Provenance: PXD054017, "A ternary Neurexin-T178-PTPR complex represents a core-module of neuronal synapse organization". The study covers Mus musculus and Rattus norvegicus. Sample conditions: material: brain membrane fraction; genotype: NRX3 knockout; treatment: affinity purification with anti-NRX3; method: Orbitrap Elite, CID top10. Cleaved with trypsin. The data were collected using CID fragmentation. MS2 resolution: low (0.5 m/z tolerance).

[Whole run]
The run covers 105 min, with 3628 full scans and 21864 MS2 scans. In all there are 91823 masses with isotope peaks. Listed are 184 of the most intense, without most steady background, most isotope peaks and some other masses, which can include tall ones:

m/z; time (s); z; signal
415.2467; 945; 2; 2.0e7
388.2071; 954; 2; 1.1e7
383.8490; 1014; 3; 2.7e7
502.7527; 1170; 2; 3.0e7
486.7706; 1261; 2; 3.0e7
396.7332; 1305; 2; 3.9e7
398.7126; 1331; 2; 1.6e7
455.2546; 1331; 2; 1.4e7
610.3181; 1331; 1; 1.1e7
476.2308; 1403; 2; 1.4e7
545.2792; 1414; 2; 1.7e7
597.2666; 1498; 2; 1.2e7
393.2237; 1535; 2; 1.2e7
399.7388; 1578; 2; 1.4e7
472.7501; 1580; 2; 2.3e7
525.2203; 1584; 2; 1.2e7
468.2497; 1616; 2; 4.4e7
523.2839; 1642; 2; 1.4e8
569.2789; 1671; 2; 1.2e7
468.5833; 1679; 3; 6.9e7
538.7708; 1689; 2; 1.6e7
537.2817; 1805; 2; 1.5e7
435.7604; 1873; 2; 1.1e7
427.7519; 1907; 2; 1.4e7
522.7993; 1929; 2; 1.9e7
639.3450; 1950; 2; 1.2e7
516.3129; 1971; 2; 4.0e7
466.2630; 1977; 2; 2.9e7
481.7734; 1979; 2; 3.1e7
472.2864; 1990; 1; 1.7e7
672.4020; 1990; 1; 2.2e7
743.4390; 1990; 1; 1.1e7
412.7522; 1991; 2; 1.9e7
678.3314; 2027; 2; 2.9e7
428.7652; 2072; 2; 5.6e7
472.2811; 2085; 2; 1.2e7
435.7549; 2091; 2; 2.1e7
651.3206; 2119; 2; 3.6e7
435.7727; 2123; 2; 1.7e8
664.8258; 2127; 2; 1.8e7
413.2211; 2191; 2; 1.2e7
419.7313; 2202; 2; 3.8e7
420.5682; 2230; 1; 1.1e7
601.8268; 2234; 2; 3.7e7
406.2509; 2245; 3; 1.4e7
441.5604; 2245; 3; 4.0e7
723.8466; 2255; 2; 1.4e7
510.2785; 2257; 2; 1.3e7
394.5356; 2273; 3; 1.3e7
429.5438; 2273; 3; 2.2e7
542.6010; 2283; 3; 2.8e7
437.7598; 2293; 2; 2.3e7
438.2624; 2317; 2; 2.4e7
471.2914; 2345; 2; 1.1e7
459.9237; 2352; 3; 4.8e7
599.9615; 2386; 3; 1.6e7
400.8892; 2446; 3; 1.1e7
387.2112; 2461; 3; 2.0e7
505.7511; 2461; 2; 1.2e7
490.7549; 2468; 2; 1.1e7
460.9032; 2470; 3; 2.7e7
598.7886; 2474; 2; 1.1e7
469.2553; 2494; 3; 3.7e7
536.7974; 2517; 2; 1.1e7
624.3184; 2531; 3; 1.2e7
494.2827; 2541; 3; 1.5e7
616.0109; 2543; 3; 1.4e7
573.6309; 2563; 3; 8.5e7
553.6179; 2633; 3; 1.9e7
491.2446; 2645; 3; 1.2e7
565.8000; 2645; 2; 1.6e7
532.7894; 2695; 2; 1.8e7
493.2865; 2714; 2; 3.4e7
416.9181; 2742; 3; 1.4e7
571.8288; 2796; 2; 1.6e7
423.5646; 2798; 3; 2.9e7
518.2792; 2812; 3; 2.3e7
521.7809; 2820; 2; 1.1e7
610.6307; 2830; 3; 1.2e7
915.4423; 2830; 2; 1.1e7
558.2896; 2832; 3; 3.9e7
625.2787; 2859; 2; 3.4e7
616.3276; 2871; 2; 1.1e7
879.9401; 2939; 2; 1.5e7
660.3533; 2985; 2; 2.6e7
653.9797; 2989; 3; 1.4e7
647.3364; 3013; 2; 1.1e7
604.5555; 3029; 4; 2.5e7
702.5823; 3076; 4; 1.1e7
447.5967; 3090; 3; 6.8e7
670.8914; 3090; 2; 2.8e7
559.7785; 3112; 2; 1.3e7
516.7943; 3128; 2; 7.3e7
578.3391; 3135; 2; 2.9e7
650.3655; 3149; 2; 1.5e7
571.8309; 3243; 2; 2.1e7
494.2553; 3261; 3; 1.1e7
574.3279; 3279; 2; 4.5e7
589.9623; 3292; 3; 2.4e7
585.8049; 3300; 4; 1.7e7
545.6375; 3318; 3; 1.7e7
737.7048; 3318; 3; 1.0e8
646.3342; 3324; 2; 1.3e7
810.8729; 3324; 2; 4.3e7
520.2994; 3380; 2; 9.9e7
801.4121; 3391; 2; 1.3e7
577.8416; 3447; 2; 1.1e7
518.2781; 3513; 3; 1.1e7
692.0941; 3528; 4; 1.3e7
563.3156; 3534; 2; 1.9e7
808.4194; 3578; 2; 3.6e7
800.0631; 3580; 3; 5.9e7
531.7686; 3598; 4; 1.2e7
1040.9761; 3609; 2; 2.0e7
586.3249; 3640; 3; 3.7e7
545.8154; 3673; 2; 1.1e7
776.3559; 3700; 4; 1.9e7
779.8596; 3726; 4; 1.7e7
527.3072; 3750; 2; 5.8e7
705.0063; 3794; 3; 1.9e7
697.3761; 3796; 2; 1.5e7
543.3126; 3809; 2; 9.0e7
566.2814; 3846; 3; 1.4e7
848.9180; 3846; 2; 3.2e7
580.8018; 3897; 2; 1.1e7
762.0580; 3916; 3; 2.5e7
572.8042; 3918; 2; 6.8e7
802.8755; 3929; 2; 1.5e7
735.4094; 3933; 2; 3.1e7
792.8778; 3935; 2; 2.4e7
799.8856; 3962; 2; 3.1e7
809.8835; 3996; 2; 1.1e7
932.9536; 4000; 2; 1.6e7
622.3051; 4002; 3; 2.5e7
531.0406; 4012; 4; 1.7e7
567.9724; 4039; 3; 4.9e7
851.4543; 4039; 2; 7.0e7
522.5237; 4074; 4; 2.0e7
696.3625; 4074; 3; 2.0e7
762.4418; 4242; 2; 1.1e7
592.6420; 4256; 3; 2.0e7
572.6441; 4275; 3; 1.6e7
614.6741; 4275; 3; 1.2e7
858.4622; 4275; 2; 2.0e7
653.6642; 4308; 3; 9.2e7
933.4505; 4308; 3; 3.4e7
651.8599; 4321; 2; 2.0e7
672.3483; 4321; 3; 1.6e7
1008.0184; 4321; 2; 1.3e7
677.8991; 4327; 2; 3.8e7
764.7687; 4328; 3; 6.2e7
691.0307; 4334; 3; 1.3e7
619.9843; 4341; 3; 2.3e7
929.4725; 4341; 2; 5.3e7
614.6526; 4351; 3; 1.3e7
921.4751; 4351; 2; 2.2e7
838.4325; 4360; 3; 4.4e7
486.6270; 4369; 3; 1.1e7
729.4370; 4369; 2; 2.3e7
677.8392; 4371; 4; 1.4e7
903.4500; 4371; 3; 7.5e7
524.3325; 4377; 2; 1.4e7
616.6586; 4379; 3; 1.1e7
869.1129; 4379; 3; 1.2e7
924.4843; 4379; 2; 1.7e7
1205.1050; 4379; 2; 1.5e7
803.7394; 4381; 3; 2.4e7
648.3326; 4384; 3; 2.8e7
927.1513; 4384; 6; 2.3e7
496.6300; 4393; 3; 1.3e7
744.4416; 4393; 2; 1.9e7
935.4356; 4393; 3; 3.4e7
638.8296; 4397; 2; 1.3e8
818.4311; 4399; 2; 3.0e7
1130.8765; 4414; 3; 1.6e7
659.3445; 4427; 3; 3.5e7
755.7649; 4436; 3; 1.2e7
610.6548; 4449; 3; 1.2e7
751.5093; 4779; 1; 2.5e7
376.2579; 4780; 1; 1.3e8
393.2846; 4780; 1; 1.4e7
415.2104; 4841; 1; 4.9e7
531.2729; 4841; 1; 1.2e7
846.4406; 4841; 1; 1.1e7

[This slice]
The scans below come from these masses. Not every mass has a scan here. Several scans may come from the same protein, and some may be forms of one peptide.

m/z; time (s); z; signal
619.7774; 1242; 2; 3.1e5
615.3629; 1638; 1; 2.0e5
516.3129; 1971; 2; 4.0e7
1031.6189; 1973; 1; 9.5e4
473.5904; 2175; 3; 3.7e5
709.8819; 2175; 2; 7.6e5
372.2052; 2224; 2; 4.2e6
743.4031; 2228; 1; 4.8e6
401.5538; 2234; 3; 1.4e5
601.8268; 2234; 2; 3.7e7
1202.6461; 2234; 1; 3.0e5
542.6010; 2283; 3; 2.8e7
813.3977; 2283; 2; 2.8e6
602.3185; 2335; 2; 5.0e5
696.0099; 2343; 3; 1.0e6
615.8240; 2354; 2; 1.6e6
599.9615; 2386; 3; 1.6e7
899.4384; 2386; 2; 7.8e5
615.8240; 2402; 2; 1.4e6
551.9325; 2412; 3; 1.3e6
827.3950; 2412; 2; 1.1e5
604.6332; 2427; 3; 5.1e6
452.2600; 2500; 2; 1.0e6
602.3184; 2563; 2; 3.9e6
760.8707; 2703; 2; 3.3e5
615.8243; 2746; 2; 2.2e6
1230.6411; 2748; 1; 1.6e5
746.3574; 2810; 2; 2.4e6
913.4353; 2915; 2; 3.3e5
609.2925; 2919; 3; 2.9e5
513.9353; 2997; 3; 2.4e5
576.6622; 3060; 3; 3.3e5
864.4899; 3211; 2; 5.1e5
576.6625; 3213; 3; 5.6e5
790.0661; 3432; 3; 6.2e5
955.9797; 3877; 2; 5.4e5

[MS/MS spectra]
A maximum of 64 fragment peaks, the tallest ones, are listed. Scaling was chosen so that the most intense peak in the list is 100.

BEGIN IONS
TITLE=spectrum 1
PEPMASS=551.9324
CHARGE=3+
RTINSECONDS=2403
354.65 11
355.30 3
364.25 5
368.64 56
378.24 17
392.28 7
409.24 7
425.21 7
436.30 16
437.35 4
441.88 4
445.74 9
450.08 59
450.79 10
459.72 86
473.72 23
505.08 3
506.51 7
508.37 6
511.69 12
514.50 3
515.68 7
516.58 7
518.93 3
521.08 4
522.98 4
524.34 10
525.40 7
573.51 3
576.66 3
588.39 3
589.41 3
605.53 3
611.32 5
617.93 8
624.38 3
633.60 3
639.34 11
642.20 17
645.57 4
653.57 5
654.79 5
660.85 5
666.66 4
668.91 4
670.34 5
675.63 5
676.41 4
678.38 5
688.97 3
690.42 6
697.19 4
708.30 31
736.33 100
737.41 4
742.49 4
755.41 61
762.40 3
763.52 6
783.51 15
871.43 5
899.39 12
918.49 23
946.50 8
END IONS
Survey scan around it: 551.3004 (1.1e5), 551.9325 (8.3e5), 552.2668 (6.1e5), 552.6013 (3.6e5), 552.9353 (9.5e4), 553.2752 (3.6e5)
Call: ERPTSAIYPS[Formyl]DSFR
Estimated confidence: high
Peak labels:
- 409.24: y3
- 524.34: y4
- 639.34: y5
- 736.33: y6
- 368.64: y6²⁺
- 899.39: y7
- 450.08: y7²⁺
- 642.20: b6
- 755.41: b7
- 378.24: b7²⁺
- 918.49: b8
- 459.72: b8²⁺

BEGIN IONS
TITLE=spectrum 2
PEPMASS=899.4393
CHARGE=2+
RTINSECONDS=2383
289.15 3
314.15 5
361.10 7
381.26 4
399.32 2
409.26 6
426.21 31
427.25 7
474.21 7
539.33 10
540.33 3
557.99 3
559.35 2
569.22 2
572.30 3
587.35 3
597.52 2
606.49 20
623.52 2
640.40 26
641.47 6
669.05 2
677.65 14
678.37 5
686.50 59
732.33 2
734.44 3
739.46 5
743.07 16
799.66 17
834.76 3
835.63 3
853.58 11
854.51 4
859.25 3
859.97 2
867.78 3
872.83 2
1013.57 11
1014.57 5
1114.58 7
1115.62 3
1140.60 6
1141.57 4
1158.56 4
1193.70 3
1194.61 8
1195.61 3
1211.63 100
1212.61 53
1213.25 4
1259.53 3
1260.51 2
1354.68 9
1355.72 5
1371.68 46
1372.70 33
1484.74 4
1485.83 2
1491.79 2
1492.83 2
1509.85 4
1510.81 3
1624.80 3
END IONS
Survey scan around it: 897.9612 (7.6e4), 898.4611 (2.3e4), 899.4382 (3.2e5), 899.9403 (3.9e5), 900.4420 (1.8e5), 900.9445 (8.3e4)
Call: EALIC[Carbamidomethyl]PTC[Carbamidomethyl]NVTIHNR
Estimated confidence: very high
Peak labels:
- 289.15: y2
- 426.21: y3
- 539.33: y4
- 640.40: y5
- 739.46: y6
- 853.58: y7
- 1013.57: y8
- 1114.58: y9
- 557.99: y9²⁺
- 1211.63: y10
- 606.49: y10²⁺
- 1371.68: y11
- 686.50: y11²⁺
- 1484.74: y12
- 743.07: y12²⁺
- 799.66: y13²⁺
- 314.15: b3
- 587.35: b5
- 1158.56: b10
- 1259.53: b11
- 1509.85: b13
- 1193.70: y10-H2O
- 1194.61: y10-NH3
- 569.22: b5-H2O
- 1140.60: b10-H2O
- 1491.79: b13-H2O
- 399.32: a4
- 559.35: a5
- 1354.68: b12-H2O or y11-NH3
- 540.33: y4 iso1
- 641.47: y5 iso1
- 854.51: y7 iso1
- 1014.57: y8 iso1
- 1115.62: y9 iso1
- 1195.61: y10-NH3 iso1
- 1212.61: y10 iso1
- 1260.51: b11 iso1
- 1485.83: y12 iso1
- 1510.81: b13 iso1

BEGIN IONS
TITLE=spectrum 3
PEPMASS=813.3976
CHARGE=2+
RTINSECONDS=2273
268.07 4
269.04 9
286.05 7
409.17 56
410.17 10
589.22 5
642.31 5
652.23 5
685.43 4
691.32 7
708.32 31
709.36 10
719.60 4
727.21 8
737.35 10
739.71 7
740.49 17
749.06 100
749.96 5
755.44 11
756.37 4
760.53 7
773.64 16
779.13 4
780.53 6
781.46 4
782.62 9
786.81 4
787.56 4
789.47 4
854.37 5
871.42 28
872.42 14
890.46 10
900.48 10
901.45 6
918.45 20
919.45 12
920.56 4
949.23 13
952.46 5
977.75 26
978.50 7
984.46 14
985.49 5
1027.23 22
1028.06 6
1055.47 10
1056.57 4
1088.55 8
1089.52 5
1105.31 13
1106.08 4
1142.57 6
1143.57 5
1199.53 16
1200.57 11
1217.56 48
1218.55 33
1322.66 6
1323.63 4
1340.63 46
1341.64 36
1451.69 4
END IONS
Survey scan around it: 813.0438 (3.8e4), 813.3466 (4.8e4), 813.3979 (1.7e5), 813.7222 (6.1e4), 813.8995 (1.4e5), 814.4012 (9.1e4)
Compared with scan 1, the neutral mass is about 27.99 Da lighter. Recurring here: that scan's b6, b7, b8 and y3. Shifted by that mass: that scan's y6 to 708.32, y7 to 871.42.
Call: ERPTSAIYPSDSFR
Estimated confidence: very high
Peak labels:
- 409.17: y3
- 708.32: y6
- 871.42: y7
- 984.46: y8
- 1055.47: y9
- 1142.57: y10
- 1340.63: y12
- 749.06: y13²⁺
- 286.05: b2
- 642.31: b6
- 755.44: b7
- 918.45: b8
- 1217.56: b11
- 1451.69: b13
- 691.32: y6-NH3
- 854.37: y7-NH3
- 1322.66: y12-H2O
- 268.07: b2-H2O
- 269.04: b2-NH3
- 737.35: b7-H2O
- 900.48: b8-H2O
- 1199.53: b11-H2O
- 890.46: a8
- 410.17: y3 iso1
- 709.36: y6 iso1
- 756.37: b7 iso1
- 872.42: y7 iso1
- 919.45: b8 iso1
- 985.49: y8 iso1
- 1056.57: y9 iso1
- 1143.57: y10 iso1
- 1218.55: b11 iso1
- 1341.64: y12 iso1

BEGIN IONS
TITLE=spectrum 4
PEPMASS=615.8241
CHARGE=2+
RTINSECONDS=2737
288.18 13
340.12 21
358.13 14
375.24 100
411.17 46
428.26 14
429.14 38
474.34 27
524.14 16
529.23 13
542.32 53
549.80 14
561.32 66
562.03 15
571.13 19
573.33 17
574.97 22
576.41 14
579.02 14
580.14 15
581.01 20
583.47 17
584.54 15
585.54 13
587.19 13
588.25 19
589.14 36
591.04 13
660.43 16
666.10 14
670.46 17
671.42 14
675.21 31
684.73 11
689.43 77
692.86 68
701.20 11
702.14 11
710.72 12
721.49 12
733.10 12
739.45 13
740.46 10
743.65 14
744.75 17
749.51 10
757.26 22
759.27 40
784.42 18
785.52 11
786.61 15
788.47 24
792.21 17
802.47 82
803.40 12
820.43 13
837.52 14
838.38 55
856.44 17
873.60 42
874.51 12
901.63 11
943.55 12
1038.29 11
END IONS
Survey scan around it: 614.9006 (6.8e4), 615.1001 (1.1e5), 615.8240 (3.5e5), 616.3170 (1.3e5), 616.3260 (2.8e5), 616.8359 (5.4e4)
Call: [Formyl]-NNTALQSVSLR
Estimated confidence: high
Peak labels:
- 288.18: y2
- 375.24: y3
- 474.34: y4
- 561.32: y5
- 689.43: y6
- 802.47: y7
- 873.60: y8
- 358.13: b3
- 429.14: b4
- 542.32: b5
- 670.46: b6
- 856.44: b8
- 943.55: b9
- 340.12: b3-H2O
- 411.17: b4-H2O
- 838.38: b8-H2O
- 803.40: y7 iso1
- 874.51: y8 iso1

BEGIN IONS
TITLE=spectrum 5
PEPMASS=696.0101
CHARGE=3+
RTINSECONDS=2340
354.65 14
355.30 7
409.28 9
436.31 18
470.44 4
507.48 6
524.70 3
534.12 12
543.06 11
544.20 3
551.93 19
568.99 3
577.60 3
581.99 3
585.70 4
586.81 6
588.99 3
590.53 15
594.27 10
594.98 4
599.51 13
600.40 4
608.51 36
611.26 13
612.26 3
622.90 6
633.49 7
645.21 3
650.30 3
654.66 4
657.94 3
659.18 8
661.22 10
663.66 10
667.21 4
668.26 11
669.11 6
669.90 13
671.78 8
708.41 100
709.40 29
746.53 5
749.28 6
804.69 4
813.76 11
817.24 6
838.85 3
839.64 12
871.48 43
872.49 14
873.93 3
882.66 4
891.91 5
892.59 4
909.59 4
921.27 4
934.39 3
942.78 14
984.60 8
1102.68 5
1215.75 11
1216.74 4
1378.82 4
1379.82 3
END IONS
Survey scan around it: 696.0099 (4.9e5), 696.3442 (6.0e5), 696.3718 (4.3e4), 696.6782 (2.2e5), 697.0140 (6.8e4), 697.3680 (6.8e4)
Relative to scan 3, this peptide measures about 460.23 Da heavier. Recurring here: scan 3's y3, y6 and y7. Moved by the same mass: that scan's b2 to 746.53 (b6 here), b6 to 1102.68 (b10 here), b7 to 1215.75 (b11 here), b8 to 1378.82 (b12 here).
Call: TTTRER[Deamidated]PTSAIYPSDSFR
Estimated confidence: low
Close rivals: TTTR[Deamidated]ERPTSAIYPSDSFR (very low)
The doubt is over which residue is modified.
Peak labels for the leading candidate:
- 409.28: y3
- 611.26: y5
- 708.41: y6
- 354.65: y6²⁺
- 871.48: y7
- 436.31: y7²⁺
- 813.76: y14²⁺
- 942.78: y16²⁺
- 746.53: b6
- 1102.68: b10
- 551.93: b10²⁺
- 1215.75: b11
- 608.51: b11²⁺
- 1378.82: b12
- 839.64: b15²⁺
- 594.27: y5-NH3
- 599.51: b11-H2O²⁺
- 543.06: b10-H2O²⁺ or y14³⁺
- 612.26: y5 iso1
- 709.40: y6 iso1
- 872.49: y7 iso1
- 1216.74: b11 iso1
- 1379.82: b12 iso1

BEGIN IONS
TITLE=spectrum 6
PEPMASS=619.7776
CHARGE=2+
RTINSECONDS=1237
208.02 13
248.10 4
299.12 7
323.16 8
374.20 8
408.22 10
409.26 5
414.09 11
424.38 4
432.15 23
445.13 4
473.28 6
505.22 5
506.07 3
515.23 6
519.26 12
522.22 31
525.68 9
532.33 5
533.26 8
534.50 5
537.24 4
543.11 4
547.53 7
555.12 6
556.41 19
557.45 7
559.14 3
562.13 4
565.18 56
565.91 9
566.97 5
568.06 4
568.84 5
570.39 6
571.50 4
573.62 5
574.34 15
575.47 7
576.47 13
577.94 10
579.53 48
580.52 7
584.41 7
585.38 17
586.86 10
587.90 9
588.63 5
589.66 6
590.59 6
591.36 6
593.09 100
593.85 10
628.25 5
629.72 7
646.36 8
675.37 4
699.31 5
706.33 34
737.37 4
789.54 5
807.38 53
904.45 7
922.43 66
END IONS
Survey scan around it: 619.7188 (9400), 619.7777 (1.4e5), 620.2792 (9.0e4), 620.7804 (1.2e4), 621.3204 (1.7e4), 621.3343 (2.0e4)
Call: [Formyl]-C[Carbamidomethyl]KDTLANC[Carbamidomethyl]TK
Estimated confidence: moderate
Close rivals: C[Carbamidomethyl]K[Formyl]DTLANC[Carbamidomethyl]TK (very low)
The doubt is over which residue is modified.
Peak labels for the leading candidate:
- 248.10: y2
- 408.22: y3
- 522.22: y4
- 593.09: y5
- 706.33: y6
- 807.38: y7
- 922.43: y8
- 525.68: y9²⁺
- 432.15: b3
- 533.26: b4
- 646.36: b5
- 904.45: y8-H2O
- 299.12: b2-H2O
- 414.09: b3-H2O
- 515.23: b4-H2O
- 628.25: b5-H2O
- 699.31: b6-H2O

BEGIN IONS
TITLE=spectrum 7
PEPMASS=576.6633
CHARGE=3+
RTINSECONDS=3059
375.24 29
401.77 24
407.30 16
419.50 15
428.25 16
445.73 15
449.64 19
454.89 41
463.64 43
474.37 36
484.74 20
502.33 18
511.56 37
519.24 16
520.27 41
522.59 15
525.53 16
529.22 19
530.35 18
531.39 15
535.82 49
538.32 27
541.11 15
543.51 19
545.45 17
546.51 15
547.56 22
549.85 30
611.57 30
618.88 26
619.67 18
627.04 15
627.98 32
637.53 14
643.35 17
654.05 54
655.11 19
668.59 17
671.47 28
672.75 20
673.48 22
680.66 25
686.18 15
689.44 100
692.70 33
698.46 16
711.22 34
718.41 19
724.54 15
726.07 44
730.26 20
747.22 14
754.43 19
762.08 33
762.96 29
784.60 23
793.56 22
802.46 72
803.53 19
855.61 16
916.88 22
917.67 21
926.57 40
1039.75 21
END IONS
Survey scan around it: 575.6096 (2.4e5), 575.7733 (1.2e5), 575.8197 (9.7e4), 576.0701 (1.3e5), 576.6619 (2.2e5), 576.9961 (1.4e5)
Relative to scan 4, this peptide measures about 497.33 Da heavier. Shared peaks include that scan's y3, y4, y6 and y7. Moved by the same mass: that scan's b4 to 926.57 (b9 here).
Call: AALLRNN[Deamidated]TALQSVSLR
Estimated confidence: low
Close rivals: AALLRN[Deamidated]NTALQSVSLR (low)
The doubt is over which residue is modified.
Peak labels for the leading candidate:
- 375.24: y3
- 474.37: y4
- 689.44: y6
- 802.46: y7
- 545.45: y10²⁺
- 680.66: y12²⁺
- 793.56: y14²⁺
- 754.43: b7
- 926.57: b9
- 463.64: b9²⁺
- 520.27: b10²⁺
- 627.98: b12²⁺
- 454.89: b9-H2O²⁺
- 668.59: b13-H2O²⁺
- 428.25: b8²⁺ or y8-H2O²⁺
- 671.47: y6-H2O or y12-H2O²⁺
- 803.53: y7 iso1

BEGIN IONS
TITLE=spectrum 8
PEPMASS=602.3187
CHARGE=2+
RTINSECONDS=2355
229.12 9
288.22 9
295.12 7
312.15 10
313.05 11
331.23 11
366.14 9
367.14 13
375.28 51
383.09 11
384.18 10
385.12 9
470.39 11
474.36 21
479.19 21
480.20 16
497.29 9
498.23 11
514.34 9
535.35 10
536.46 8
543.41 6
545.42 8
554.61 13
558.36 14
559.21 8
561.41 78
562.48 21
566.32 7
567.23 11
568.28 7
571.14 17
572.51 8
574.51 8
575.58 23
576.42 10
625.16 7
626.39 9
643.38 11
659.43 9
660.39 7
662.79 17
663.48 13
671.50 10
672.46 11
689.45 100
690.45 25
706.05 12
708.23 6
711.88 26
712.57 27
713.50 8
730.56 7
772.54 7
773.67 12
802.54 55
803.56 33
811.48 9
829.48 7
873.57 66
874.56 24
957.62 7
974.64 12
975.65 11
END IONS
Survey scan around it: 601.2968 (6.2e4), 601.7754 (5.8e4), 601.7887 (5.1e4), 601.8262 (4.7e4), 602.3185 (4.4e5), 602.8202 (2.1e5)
Against scan 4, this peptide measures about 27.01 Da lighter. Shared peaks include that scan's y2, y3, y4, y5, y6, y7 and y8. Shifted by that mass: scan 4's b3 to 331.23, b6 to 643.38, b8 to 829.48.
Call: NN[Deamidated]TALQSVSLR
Estimated confidence: moderate
Close rivals: N[Deamidated]NTALQSVSLR (very low)
The doubt is over which residue is modified.
Peak labels for the leading candidate:
- 288.22: y2
- 375.28: y3
- 474.36: y4
- 561.41: y5
- 689.45: y6
- 802.54: y7
- 873.57: y8
- 974.64: y9
- 545.42: y10²⁺
- 331.23: b3
- 643.38: b6
- 730.56: b7
- 829.48: b8
- 543.41: y5-H2O
- 672.46: y6-NH3
- 957.62: y9-NH3
- 497.29: b5-H2O
- 498.23: b5-NH3
- 626.39: b6-NH3
- 811.48: b8-H2O
- 562.48: y5 iso1
- 690.45: y6 iso1
- 803.56: y7 iso1
- 874.56: y8 iso1

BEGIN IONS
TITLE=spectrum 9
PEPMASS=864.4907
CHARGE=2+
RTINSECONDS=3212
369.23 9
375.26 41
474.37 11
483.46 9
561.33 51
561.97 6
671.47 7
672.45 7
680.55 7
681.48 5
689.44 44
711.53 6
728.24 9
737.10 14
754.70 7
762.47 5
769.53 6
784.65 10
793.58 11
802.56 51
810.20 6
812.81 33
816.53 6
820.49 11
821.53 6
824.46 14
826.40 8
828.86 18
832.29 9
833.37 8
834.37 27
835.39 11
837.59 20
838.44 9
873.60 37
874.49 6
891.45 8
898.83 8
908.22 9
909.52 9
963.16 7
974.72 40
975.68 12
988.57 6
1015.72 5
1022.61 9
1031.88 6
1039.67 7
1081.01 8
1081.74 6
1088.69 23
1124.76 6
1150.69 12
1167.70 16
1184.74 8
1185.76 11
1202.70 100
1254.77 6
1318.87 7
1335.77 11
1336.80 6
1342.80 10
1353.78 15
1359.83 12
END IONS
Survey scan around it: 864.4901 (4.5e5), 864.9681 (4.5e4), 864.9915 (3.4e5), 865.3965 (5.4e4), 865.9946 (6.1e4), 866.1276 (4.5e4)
Relative to scan 4, the neutral mass is about 497.33 Da heavier. Shared peaks include scan 4's y3, y4, y5, y6, y7 and y8. Moved by the same mass: that scan's b5 to 1039.67 (b10 here), b6 to 1167.70 (b11 here), b8 to 1353.78 (b13 here).
Call: AALLR[Deamidated]NNTALQSVSLR
Estimated confidence: high
Peak labels:
- 375.26: y3
- 474.37: y4
- 561.33: y5
- 689.44: y6
- 802.56: y7
- 873.60: y8
- 974.72: y9
- 1088.69: y10
- 1202.70: y11
- 1359.83: y12
- 680.55: y12²⁺
- 737.10: y13²⁺
- 793.58: y14²⁺
- 369.23: b4
- 1039.67: b10
- 1167.70: b11
- 1254.77: b12
- 1353.78: b13
- 1184.74: y11-H2O
- 1185.76: y11-NH3
- 1342.80: y12-NH3
- 837.59: b8-H2O
- 909.52: b9-NH3
- 1022.61: b10-NH3
- 1150.69: b11-NH3
- 1335.77: b13-H2O
- 784.65: y14-H2O²⁺ or y7-H2O
- 838.44: b8-H2O iso1
- 874.49: y8 iso1
- 975.68: y9 iso1

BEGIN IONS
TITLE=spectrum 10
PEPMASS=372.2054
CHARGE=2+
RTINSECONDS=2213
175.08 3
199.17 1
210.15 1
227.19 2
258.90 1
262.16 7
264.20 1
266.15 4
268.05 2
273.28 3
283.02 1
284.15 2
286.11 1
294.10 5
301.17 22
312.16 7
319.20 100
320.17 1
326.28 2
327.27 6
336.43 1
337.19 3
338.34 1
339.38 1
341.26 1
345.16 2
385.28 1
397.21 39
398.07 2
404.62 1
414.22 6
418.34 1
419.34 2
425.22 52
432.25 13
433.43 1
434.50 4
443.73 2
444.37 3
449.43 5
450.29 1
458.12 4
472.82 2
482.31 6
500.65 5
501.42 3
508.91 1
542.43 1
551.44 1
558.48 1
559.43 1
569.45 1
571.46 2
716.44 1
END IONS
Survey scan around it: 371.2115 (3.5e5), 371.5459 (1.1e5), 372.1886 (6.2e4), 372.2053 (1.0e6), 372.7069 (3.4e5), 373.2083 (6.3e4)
Call: [Gln->pyro-Glu]-QSLLGSR
Estimated confidence: very high
Peak labels:
- 175.08: y1
- 262.16: y2
- 319.20: y3
- 432.25: y4
- 273.28: y5²⁺
- 312.16: b3
- 425.22: b4
- 482.31: b5
- 301.17: y3-H2O
- 414.22: y4-H2O
- 294.10: b3-H2O
- 284.15: a3
- 397.21: a4
- 433.43: y4 iso1

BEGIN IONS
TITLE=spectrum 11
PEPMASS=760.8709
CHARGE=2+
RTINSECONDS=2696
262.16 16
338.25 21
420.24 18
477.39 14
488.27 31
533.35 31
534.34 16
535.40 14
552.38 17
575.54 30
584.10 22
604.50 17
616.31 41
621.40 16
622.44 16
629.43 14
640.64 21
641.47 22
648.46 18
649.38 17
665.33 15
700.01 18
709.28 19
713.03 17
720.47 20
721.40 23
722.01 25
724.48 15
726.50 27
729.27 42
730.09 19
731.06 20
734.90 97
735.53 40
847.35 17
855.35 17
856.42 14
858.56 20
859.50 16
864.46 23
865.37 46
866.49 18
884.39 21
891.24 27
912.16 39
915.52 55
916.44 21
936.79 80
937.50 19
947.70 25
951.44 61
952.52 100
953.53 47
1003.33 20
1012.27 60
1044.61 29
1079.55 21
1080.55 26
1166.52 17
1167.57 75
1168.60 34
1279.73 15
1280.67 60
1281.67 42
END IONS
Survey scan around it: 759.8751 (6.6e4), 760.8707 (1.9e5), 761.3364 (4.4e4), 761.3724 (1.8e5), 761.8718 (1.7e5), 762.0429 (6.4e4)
Call: QILSQSTDS[Formyl]LNMR
Estimated confidence: very low
Close rivals: QILSQST[Formyl]DSLNMR (very low)
The doubt is over which residue is modified.
Peak labels for the leading candidate:
- 420.24: y3
- 533.35: y4
- 648.46: y5
- 864.46: y7
- 951.44: y8
- 1079.55: y9
- 1166.52: y10
- 584.10: y10²⁺
- 1279.73: y11
- 847.35: y7-NH3
- 338.25: b3-NH3
- 552.38: b5-H2O
- 855.35: b8-H2O

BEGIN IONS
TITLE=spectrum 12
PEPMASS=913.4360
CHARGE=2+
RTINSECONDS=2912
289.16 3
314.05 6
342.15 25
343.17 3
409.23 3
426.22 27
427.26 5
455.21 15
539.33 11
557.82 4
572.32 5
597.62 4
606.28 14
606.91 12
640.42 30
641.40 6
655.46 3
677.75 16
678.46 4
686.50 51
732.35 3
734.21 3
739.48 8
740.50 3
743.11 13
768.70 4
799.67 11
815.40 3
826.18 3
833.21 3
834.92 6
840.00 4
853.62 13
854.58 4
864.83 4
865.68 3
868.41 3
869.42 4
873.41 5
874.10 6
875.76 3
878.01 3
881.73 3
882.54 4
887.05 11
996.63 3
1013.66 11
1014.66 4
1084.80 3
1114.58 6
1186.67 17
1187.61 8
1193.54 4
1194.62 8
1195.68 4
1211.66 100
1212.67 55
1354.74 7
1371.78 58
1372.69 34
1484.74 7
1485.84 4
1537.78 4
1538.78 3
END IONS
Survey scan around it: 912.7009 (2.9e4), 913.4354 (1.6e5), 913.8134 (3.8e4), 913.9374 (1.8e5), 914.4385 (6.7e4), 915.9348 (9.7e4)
Compared with scan 2, this peptide measures about 27.99 Da heavier. Shared peaks include scan 2's y9²⁺, y10, y10²⁺, y11, y11²⁺, y12, y12²⁺ and y13²⁺. Moved by the same mass: scan 2's b3 to 342.15, b10 to 1186.67, b13 to 1537.78.
Call: [Formyl]-EALIC[Carbamidomethyl]PTC[Carbamidomethyl]NVTIHNR
Estimated confidence: high
Peak labels:
- 289.16: y2
- 426.22: y3
- 539.33: y4
- 640.42: y5
- 739.48: y6
- 853.62: y7
- 1013.66: y8
- 1114.58: y9
- 557.82: y9²⁺
- 1211.66: y10
- 606.28: y10²⁺
- 1371.78: y11
- 686.50: y11²⁺
- 1484.74: y12
- 743.11: y12²⁺
- 799.67: y13²⁺
- 342.15: b3
- 455.21: b4
- 1186.67: b10
- 1537.78: b13
- 409.23: y3-NH3
- 996.63: y8-NH3
- 1193.54: y10-H2O
- 1194.62: y10-NH3
- 1354.74: y11-NH3
- 641.40: y5 iso1
- 740.50: y6 iso1
- 854.58: y7 iso1
- 1014.66: y8 iso1
- 1187.61: b10 iso1
- 1195.68: y10-NH3 iso1
- 1212.67: y10 iso1
- 1372.69: y11 iso1
- 1485.84: y12 iso1
- 1538.78: b13 iso1

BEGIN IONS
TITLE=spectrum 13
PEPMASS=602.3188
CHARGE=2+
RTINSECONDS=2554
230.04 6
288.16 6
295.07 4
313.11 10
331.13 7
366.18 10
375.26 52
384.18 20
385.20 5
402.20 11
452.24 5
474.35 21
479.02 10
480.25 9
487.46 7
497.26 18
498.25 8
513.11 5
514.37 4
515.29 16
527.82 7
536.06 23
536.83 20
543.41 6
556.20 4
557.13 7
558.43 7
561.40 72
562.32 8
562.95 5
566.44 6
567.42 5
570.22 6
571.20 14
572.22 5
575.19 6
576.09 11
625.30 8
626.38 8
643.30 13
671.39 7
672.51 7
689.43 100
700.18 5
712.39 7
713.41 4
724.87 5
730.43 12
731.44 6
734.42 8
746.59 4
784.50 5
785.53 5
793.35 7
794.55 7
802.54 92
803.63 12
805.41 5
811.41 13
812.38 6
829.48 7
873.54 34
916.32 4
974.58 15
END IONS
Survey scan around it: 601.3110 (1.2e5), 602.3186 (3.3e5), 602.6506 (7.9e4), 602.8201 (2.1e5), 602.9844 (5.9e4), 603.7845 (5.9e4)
Against scan 9, this peptide measures about 524.34 Da lighter. Shared peaks include that scan's y3, y4, y5, y6, y7, y8 and y9. Moved by the same mass: that scan's b10 to 515.29 (b5 here), b11 to 643.30 (b6 here), b12 to 730.43 (b7 here), b13 to 829.48 (b8 here).
Call: NN[Deamidated]TALQSVSLR
Estimated confidence: low
Close rivals: N[Deamidated]NTALQSVSLR (low)
The doubt is over which residue is modified.
Peak labels for the leading candidate:
- 288.16: y2
- 375.26: y3
- 474.35: y4
- 561.40: y5
- 689.43: y6
- 802.54: y7
- 873.54: y8
- 974.58: y9
- 230.04: b2
- 331.13: b3
- 402.20: b4
- 515.29: b5
- 643.30: b6
- 730.43: b7
- 829.48: b8
- 543.41: y5-H2O
- 671.39: y6-H2O
- 784.50: y7-H2O
- 479.02: y9-H2O²⁺
- 313.11: b3-H2O
- 384.18: b4-H2O
- 497.26: b5-H2O
- 625.30: b6-H2O
- 712.39: b7-H2O
- 811.41: b8-H2O
- 562.32: y5 iso1
- 731.44: b7 iso1
- 803.63: y7 iso1

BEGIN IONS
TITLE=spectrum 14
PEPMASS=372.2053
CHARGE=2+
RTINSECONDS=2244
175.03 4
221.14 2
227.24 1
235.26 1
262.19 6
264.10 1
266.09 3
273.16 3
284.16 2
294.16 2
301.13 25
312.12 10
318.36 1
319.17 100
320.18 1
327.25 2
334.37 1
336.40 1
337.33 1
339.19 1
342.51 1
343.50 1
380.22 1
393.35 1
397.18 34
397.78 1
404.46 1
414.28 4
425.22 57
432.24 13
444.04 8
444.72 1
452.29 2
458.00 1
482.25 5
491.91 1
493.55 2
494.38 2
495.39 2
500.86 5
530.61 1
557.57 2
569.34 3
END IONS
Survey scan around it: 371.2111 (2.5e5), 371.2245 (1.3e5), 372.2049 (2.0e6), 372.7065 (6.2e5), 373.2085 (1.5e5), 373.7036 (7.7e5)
Same precursor as scan 10. The peaks in common include that scan's b3, b4, b5, y1, y2, y3, y4 and y5²⁺.
Call: [Gln->pyro-Glu]-QSLLGSR
Estimated confidence: very high
Peak labels:
- 175.03: y1
- 262.19: y2
- 319.17: y3
- 432.24: y4
- 273.16: y5²⁺
- 312.12: b3
- 425.22: b4
- 482.25: b5
- 569.34: b6
- 301.13: y3-H2O
- 414.28: y4-H2O
- 294.16: b3-H2O

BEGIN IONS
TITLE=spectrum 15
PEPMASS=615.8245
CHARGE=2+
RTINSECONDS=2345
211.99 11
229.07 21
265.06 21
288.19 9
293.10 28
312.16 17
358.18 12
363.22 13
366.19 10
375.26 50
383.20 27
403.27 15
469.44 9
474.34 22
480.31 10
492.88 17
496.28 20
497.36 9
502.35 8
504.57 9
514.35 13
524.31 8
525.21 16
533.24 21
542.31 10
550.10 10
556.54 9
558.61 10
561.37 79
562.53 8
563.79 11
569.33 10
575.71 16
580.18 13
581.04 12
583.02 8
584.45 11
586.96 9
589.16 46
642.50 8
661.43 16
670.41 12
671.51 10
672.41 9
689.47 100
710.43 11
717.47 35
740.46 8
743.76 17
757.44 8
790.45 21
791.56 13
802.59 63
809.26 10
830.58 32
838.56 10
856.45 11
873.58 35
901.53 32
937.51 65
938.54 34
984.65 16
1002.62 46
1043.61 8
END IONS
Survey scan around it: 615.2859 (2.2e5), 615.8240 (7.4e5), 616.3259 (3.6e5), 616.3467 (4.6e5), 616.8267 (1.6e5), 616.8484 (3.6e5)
The same precursor as scan 4, but 7 min earlier. A modification may sit on another residue here, which would move the fragments between the two sites. The peaks in common include scan 4's b8, y2, y3, y4, y5, y6, y7 and y8.
Call: NNT[Formyl]ALQSVSLR
Estimated confidence: moderate
Peak labels:
- 288.19: y2
- 375.26: y3
- 474.34: y4
- 561.37: y5
- 689.47: y6
- 802.59: y7
- 873.58: y8
- 1002.62: y9
- 229.07: b2
- 358.18: b3
- 542.31: b5
- 670.41: b6
- 757.44: b7
- 856.45: b8
- 524.31: b5-H2O
- 740.46: b7-NH3
- 514.35: a5
- 562.53: y5 iso1

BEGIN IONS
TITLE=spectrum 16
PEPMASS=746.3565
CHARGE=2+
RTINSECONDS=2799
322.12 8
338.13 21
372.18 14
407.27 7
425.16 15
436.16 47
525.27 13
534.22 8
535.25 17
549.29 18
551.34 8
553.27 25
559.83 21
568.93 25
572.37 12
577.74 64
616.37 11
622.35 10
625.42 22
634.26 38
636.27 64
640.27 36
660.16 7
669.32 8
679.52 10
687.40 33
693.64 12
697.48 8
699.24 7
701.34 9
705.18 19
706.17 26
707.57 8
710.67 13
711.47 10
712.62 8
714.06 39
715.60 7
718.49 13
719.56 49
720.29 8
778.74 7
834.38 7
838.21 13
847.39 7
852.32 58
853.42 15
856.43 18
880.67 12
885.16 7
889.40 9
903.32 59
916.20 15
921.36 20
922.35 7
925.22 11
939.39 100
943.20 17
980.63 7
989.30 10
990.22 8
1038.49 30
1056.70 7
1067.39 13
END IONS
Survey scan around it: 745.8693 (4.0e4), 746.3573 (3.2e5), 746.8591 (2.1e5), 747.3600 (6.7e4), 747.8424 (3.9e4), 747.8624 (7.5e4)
Call: [Gln->pyro-Glu]-QILSQSTDSLNM[Oxidation]R
Estimated confidence: very high
Peak labels:
- 322.12: y2
- 436.16: y3
- 549.29: y4
- 636.27: y5
- 852.32: y7
- 939.39: y8
- 1067.39: y9
- 534.22: y9²⁺
- 577.74: y10²⁺
- 634.26: y11²⁺
- 338.13: b3
- 425.16: b4
- 553.27: b5
- 640.27: b6
- 856.43: b8
- 834.38: y7-H2O
- 921.36: y8-H2O
- 407.27: b4-H2O
- 535.25: b5-H2O
- 622.35: b6-H2O
- 1038.49: b10-H2O
- 525.27: a5
- 853.42: y7 iso1

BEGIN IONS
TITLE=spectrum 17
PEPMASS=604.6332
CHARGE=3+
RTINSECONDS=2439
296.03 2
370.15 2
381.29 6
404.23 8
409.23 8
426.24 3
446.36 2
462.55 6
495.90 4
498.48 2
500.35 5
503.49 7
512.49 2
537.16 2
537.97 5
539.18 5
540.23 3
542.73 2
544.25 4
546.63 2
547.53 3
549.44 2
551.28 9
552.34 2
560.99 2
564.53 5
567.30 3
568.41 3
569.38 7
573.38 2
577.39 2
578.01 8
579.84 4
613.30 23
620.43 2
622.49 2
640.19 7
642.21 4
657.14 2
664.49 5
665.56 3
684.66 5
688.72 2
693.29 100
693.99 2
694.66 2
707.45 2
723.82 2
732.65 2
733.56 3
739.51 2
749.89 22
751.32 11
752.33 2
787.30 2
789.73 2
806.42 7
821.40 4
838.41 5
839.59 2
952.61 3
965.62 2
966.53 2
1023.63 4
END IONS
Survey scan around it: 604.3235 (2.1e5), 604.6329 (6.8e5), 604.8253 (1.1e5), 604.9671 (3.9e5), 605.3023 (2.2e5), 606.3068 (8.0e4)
Against scan 2, the neutral mass is about 14.01 Da heavier. Recurring here: that scan's y3 and y5. Moved by the same mass, divided by the ion's charge: scan 2's y10²⁺ to 613.30, y11²⁺ to 693.29, y12²⁺ to 749.89, y13²⁺ to 806.42.
Call: EALIC[Carbamidomethyl]PTC[Propionamide]NVTIHNR
Estimated confidence: moderate
Peak labels:
- 426.24: y3
- 640.19: y5
- 613.30: y10²⁺
- 693.29: y11²⁺
- 749.89: y12²⁺
- 806.42: y13²⁺
- 296.03: b3-H2O

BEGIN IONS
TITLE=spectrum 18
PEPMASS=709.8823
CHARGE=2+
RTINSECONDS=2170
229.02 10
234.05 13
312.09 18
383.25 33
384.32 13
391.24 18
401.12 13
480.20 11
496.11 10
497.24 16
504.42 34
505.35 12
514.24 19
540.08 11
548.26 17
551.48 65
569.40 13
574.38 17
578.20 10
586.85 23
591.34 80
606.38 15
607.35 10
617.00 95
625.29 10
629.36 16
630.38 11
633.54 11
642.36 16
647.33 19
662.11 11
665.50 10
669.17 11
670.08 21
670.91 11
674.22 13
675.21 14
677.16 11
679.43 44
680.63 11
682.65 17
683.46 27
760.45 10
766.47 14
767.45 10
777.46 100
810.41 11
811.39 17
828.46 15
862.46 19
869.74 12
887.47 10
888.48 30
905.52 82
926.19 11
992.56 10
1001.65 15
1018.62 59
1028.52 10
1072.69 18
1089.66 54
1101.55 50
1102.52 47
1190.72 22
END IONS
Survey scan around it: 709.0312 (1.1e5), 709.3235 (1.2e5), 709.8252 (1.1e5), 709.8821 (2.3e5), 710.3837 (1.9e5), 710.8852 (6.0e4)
Call: NNTALQSVSLR[Deamidated]SK
Estimated confidence: high
Peak labels:
- 234.05: y2
- 391.24: y3
- 504.42: y4
- 591.34: y5
- 777.46: y7
- 905.52: y8
- 1018.62: y9
- 1089.66: y10
- 1190.72: y11
- 229.02: b2
- 401.12: b4
- 514.24: b5
- 642.36: b6
- 828.46: b8
- 1028.52: b10
- 574.38: y5-NH3
- 760.45: y7-NH3
- 888.48: y8-NH3
- 312.09: b3-H2O
- 383.25: b4-H2O
- 497.24: b5-NH3
- 625.29: b6-NH3
- 810.41: b8-H2O
- 811.39: b8-NH3
- 887.47: y8-H2O or a9
- 505.35: y4 iso1

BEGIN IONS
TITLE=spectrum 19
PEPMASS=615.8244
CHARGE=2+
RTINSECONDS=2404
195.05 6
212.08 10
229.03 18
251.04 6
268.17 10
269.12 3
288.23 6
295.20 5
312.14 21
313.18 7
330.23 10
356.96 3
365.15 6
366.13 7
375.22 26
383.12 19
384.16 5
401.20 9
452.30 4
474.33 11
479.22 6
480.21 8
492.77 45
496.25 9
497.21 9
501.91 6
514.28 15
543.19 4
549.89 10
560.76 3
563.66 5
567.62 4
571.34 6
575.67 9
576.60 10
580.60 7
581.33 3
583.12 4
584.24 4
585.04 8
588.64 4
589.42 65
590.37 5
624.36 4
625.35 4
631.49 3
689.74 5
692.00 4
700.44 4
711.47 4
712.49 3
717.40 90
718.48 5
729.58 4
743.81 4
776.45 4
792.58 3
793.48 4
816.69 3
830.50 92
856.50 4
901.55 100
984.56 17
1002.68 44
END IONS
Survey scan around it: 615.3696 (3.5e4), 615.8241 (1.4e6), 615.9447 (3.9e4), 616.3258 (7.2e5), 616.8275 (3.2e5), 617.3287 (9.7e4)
Same precursor as scan 4, but 6 min earlier. A modification may sit on another residue here, which would move the fragments between the two sites. Recurring here: scan 4's b8, y2, y3 and y4.
Call: NNTALQS[Formyl]VSLR
Estimated confidence: high
Peak labels:
- 288.23: y2
- 375.22: y3
- 474.33: y4
- 589.42: y5
- 295.20: y5²⁺
- 717.40: y6
- 830.50: y7
- 901.55: y8
- 1002.68: y9
- 501.91: y9²⁺
- 229.03: b2
- 330.23: b3
- 401.20: b4
- 514.28: b5
- 856.50: b8
- 571.34: y5-H2O
- 700.44: y6-NH3
- 984.56: y9-H2O
- 492.77: y9-H2O²⁺
- 549.89: y10-H2O²⁺
- 212.08: b2-NH3
- 312.14: b3-H2O
- 383.12: b4-H2O
- 496.25: b5-H2O
- 497.21: b5-NH3
- 624.36: b6-H2O
- 625.35: b6-NH3
- 590.37: y5 iso1
- 718.48: y6 iso1

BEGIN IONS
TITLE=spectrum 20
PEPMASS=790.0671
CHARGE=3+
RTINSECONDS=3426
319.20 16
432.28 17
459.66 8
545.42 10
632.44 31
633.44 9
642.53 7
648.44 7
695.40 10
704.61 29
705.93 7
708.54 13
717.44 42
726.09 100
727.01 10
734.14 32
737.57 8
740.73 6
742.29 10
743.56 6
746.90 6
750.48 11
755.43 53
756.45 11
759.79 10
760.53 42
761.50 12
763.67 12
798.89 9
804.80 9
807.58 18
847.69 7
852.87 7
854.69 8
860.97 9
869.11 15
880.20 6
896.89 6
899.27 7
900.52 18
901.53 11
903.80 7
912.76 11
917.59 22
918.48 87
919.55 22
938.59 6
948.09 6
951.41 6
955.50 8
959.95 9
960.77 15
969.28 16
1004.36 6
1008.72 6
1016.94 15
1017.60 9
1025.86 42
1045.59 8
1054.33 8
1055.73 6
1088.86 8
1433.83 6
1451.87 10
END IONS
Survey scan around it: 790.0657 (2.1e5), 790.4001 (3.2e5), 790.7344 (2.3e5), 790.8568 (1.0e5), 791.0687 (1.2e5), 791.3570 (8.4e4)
Compared with scan 3, the neutral mass is about 742.40 Da heavier. Shared peaks include scan 3's b6, b7 and b8.
Call: ERPTSAIYPSDSFR[Deamidated]QSLLGSR
Estimated confidence: high
Peak labels:
- 319.20: y3
- 432.28: y4
- 545.42: y5
- 632.44: y6
- 760.53: y7
- 917.59: y8
- 726.09: y13²⁺
- 807.58: y14²⁺
- 695.40: y19³⁺
- 642.53: b6
- 755.43: b7
- 918.48: b8
- 804.80: b14²⁺
- 869.11: b15²⁺
- 912.76: b16²⁺
- 969.28: b17²⁺
- 1025.86: b18²⁺
- 1054.33: b19²⁺
- 959.95: b17-H2O²⁺
- 459.66: b8²⁺ or y8²⁺
- 798.89: y14-NH3²⁺ or y14-H2O²⁺
- 900.52: b8-H2O or y8-NH3
- 633.44: y6 iso1
- 756.45: b7 iso1
- 761.50: y7 iso1
- 919.55: b8 iso1

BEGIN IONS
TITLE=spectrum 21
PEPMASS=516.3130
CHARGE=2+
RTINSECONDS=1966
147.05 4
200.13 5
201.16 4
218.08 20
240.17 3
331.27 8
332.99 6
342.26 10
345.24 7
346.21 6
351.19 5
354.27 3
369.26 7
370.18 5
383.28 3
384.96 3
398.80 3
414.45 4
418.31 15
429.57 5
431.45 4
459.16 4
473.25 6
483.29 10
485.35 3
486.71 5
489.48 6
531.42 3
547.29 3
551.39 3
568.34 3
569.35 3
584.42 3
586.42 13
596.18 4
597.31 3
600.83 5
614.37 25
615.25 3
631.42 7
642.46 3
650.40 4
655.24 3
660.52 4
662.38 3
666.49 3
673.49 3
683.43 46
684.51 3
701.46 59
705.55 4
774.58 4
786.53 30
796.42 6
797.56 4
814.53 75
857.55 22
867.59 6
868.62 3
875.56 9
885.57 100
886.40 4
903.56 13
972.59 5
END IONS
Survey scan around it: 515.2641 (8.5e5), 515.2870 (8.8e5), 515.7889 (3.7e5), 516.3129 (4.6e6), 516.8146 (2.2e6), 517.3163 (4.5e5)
Call: RGLSSLSLAK
Estimated confidence: very high
Peak labels:
- 218.08: y2
- 331.27: y3
- 418.31: y4
- 531.42: y5
- 705.55: y7
- 875.56: y9
- 614.37: b6
- 701.46: b7
- 814.53: b8
- 885.57: b9
- 483.29: b5-H2O
- 683.43: b7-H2O
- 342.26: b7-H2O²⁺
- 796.42: b8-H2O
- 867.59: b9-H2O
- 586.42: a6
- 786.53: a8
- 857.55: y9-H2O or a9
- 615.25: b6 iso1
- 886.40: b9 iso1

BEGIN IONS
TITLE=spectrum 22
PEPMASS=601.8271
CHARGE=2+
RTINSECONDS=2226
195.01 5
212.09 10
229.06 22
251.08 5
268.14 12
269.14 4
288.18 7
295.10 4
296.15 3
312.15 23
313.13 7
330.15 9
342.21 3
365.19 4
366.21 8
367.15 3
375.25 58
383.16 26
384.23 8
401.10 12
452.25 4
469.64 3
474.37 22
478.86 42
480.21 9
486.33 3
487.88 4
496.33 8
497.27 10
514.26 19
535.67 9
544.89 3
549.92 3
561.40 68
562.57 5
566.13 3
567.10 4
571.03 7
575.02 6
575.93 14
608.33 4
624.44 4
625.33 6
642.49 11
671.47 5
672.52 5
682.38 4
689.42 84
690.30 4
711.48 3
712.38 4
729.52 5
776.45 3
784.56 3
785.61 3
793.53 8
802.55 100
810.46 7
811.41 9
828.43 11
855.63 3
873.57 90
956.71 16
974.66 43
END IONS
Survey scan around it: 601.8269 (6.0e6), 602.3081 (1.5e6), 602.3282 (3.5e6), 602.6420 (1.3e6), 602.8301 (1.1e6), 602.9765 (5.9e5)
Relative to scan 4, the neutral mass is about 27.99 Da lighter. Shared peaks include that scan's y2, y3, y4, y5, y6, y7 and y8. Moved by the same mass: scan 4's b3 to 330.15, b4 to 401.10, b5 to 514.26, b6 to 642.49, b8 to 828.43.
Call: NNTALQSVSLR
Estimated confidence: very high
Peak labels:
- 288.18: y2
- 375.25: y3
- 474.37: y4
- 561.40: y5
- 689.42: y6
- 802.55: y7
- 873.57: y8
- 974.66: y9
- 487.88: y9²⁺
- 544.89: y10²⁺
- 229.06: b2
- 330.15: b3
- 401.10: b4
- 514.26: b5
- 642.49: b6
- 729.52: b7
- 828.43: b8
- 671.47: y6-H2O
- 784.56: y7-H2O
- 478.86: y9-H2O²⁺
- 212.09: b2-NH3
- 312.15: b3-H2O
- 383.16: b4-H2O
- 496.33: b5-H2O
- 497.27: b5-NH3
- 625.33: b6-NH3
- 712.38: b7-NH3
- 810.46: b8-H2O
- 811.41: b8-NH3
- 486.33: a5
- 562.57: y5 iso1
- 690.30: y6 iso1

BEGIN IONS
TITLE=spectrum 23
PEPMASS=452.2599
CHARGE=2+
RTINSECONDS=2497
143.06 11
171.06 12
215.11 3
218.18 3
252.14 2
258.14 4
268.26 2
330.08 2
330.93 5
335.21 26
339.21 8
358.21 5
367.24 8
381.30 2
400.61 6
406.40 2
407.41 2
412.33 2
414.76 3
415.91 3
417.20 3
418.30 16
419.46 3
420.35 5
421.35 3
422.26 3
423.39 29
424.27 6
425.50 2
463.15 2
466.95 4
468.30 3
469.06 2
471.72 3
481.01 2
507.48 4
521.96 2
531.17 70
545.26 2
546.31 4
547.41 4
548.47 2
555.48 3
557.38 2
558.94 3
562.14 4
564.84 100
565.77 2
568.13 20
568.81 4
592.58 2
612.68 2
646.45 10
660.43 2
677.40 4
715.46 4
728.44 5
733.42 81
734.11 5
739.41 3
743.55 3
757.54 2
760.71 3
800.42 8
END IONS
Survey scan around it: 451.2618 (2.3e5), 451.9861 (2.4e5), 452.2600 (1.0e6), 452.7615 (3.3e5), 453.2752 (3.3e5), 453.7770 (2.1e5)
Against scan 21, this peptide measures about 128.11 Da lighter. Recurring here: scan 21's y2, y4 and y5. Shifted by that mass: that scan's b9 to 757.54 (b8 here).
Call: GLSS[Formyl]LSLAK
Estimated confidence: high
Peak labels:
- 218.18: y2
- 418.30: y4
- 531.17: y5
- 646.45: y6
- 733.42: y7
- 171.06: b2
- 258.14: b3
- 757.54: b8
- 715.46: y7-H2O
- 468.30: b5-H2O
- 739.41: b8-H2O
- 143.06: a2
- 419.46: y4 iso1

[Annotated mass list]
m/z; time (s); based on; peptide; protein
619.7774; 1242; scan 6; [Formyl]-C[Carbamidomethyl]KDTLANC[Carbamidomethyl]TK (site uncertain); Arhgef2
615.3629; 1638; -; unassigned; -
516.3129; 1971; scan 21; RGLSSLSLAK; Arhgef2
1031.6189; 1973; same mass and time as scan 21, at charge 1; RGLSSLSLAK; Arhgef2
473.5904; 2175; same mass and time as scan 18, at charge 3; NNTALQSVSLR[Deamidated]SK; Arhgef2
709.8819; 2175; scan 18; NNTALQSVSLR[Deamidated]SK; Arhgef2
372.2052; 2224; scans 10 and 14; [Gln->pyro-Glu]-QSLLGSR; Arhgef2
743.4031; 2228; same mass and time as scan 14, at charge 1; [Gln->pyro-Glu]-QSLLGSR; Arhgef2
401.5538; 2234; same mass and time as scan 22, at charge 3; NNTALQSVSLR; Arhgef2
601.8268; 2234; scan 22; NNTALQSVSLR; Arhgef2
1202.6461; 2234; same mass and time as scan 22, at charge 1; NNTALQSVSLR; Arhgef2
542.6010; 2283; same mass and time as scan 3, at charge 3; ERPTSAIYPSDSFR; Arhgef2
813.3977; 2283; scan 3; ERPTSAIYPSDSFR; Arhgef2
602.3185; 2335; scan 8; NN[Deamidated]TALQSVSLR (site uncertain); Arhgef2
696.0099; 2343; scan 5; TTTRER[Deamidated]PTSAIYPSDSFR (site uncertain); Arhgef2
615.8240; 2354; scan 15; NNT[Formyl]ALQSVSLR (uncertain); Arhgef2, if the peptide is right
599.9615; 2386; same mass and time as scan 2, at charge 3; EALIC[Carbamidomethyl]PTC[Carbamidomethyl]NVTIHNR; Arhgef2
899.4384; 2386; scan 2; EALIC[Carbamidomethyl]PTC[Carbamidomethyl]NVTIHNR; Arhgef2
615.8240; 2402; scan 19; NNTALQS[Formyl]VSLR; Arhgef2
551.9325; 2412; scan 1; ERPTSAIYPS[Formyl]DSFR; Arhgef2
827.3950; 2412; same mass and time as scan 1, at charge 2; ERPTSAIYPS[Formyl]DSFR; Arhgef2
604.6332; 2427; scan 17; EALIC[Carbamidomethyl]PTC[Propionamide]NVTIHNR (uncertain); Arhgef2, if the peptide is right
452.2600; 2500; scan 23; GLSS[Formyl]LSLAK; Arhgef2
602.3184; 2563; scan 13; NN[Deamidated]TALQSVSLR (site uncertain); Arhgef2
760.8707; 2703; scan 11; QILSQSTDS[Formyl]LNMR (only a guess); Arhgef2, if the peptide is right
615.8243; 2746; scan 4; [Formyl]-NNTALQSVSLR; Arhgef2
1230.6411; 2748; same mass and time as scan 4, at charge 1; [Formyl]-NNTALQSVSLR; Arhgef2
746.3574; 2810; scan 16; [Gln->pyro-Glu]-QILSQSTDSLNM[Oxidation]R; Arhgef2
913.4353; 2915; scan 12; [Formyl]-EALIC[Carbamidomethyl]PTC[Carbamidomethyl]NVTIHNR; Arhgef2
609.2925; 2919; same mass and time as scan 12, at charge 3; [Formyl]-EALIC[Carbamidomethyl]PTC[Carbamidomethyl]NVTIHNR; Arhgef2
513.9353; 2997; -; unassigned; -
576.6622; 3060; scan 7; AALLRNN[Deamidated]TALQSVSLR (site uncertain); Arhgef2
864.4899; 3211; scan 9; AALLR[Deamidated]NNTALQSVSLR; Arhgef2
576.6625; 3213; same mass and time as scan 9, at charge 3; AALLR[Deamidated]NNTALQSVSLR; Arhgef2
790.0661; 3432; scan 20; ERPTSAIYPSDSFR[Deamidated]QSLLGSR; Arhgef2
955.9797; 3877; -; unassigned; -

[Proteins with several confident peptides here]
- Scans 1, 2, 3, 4, 5, 6, 7, 8, 9, 10, 12, 13, 14, 16, 18, 19, 20, 21, 22 and 23: 12 peptides of Rho guanine nucleotide exchange factor 2 (Arhgef2, Q60875, Mus musculus). These scans cover residues 64-88, 96-148 and 169-181 of its 985 residues. Scans 11, 15 and 17 may belong here too.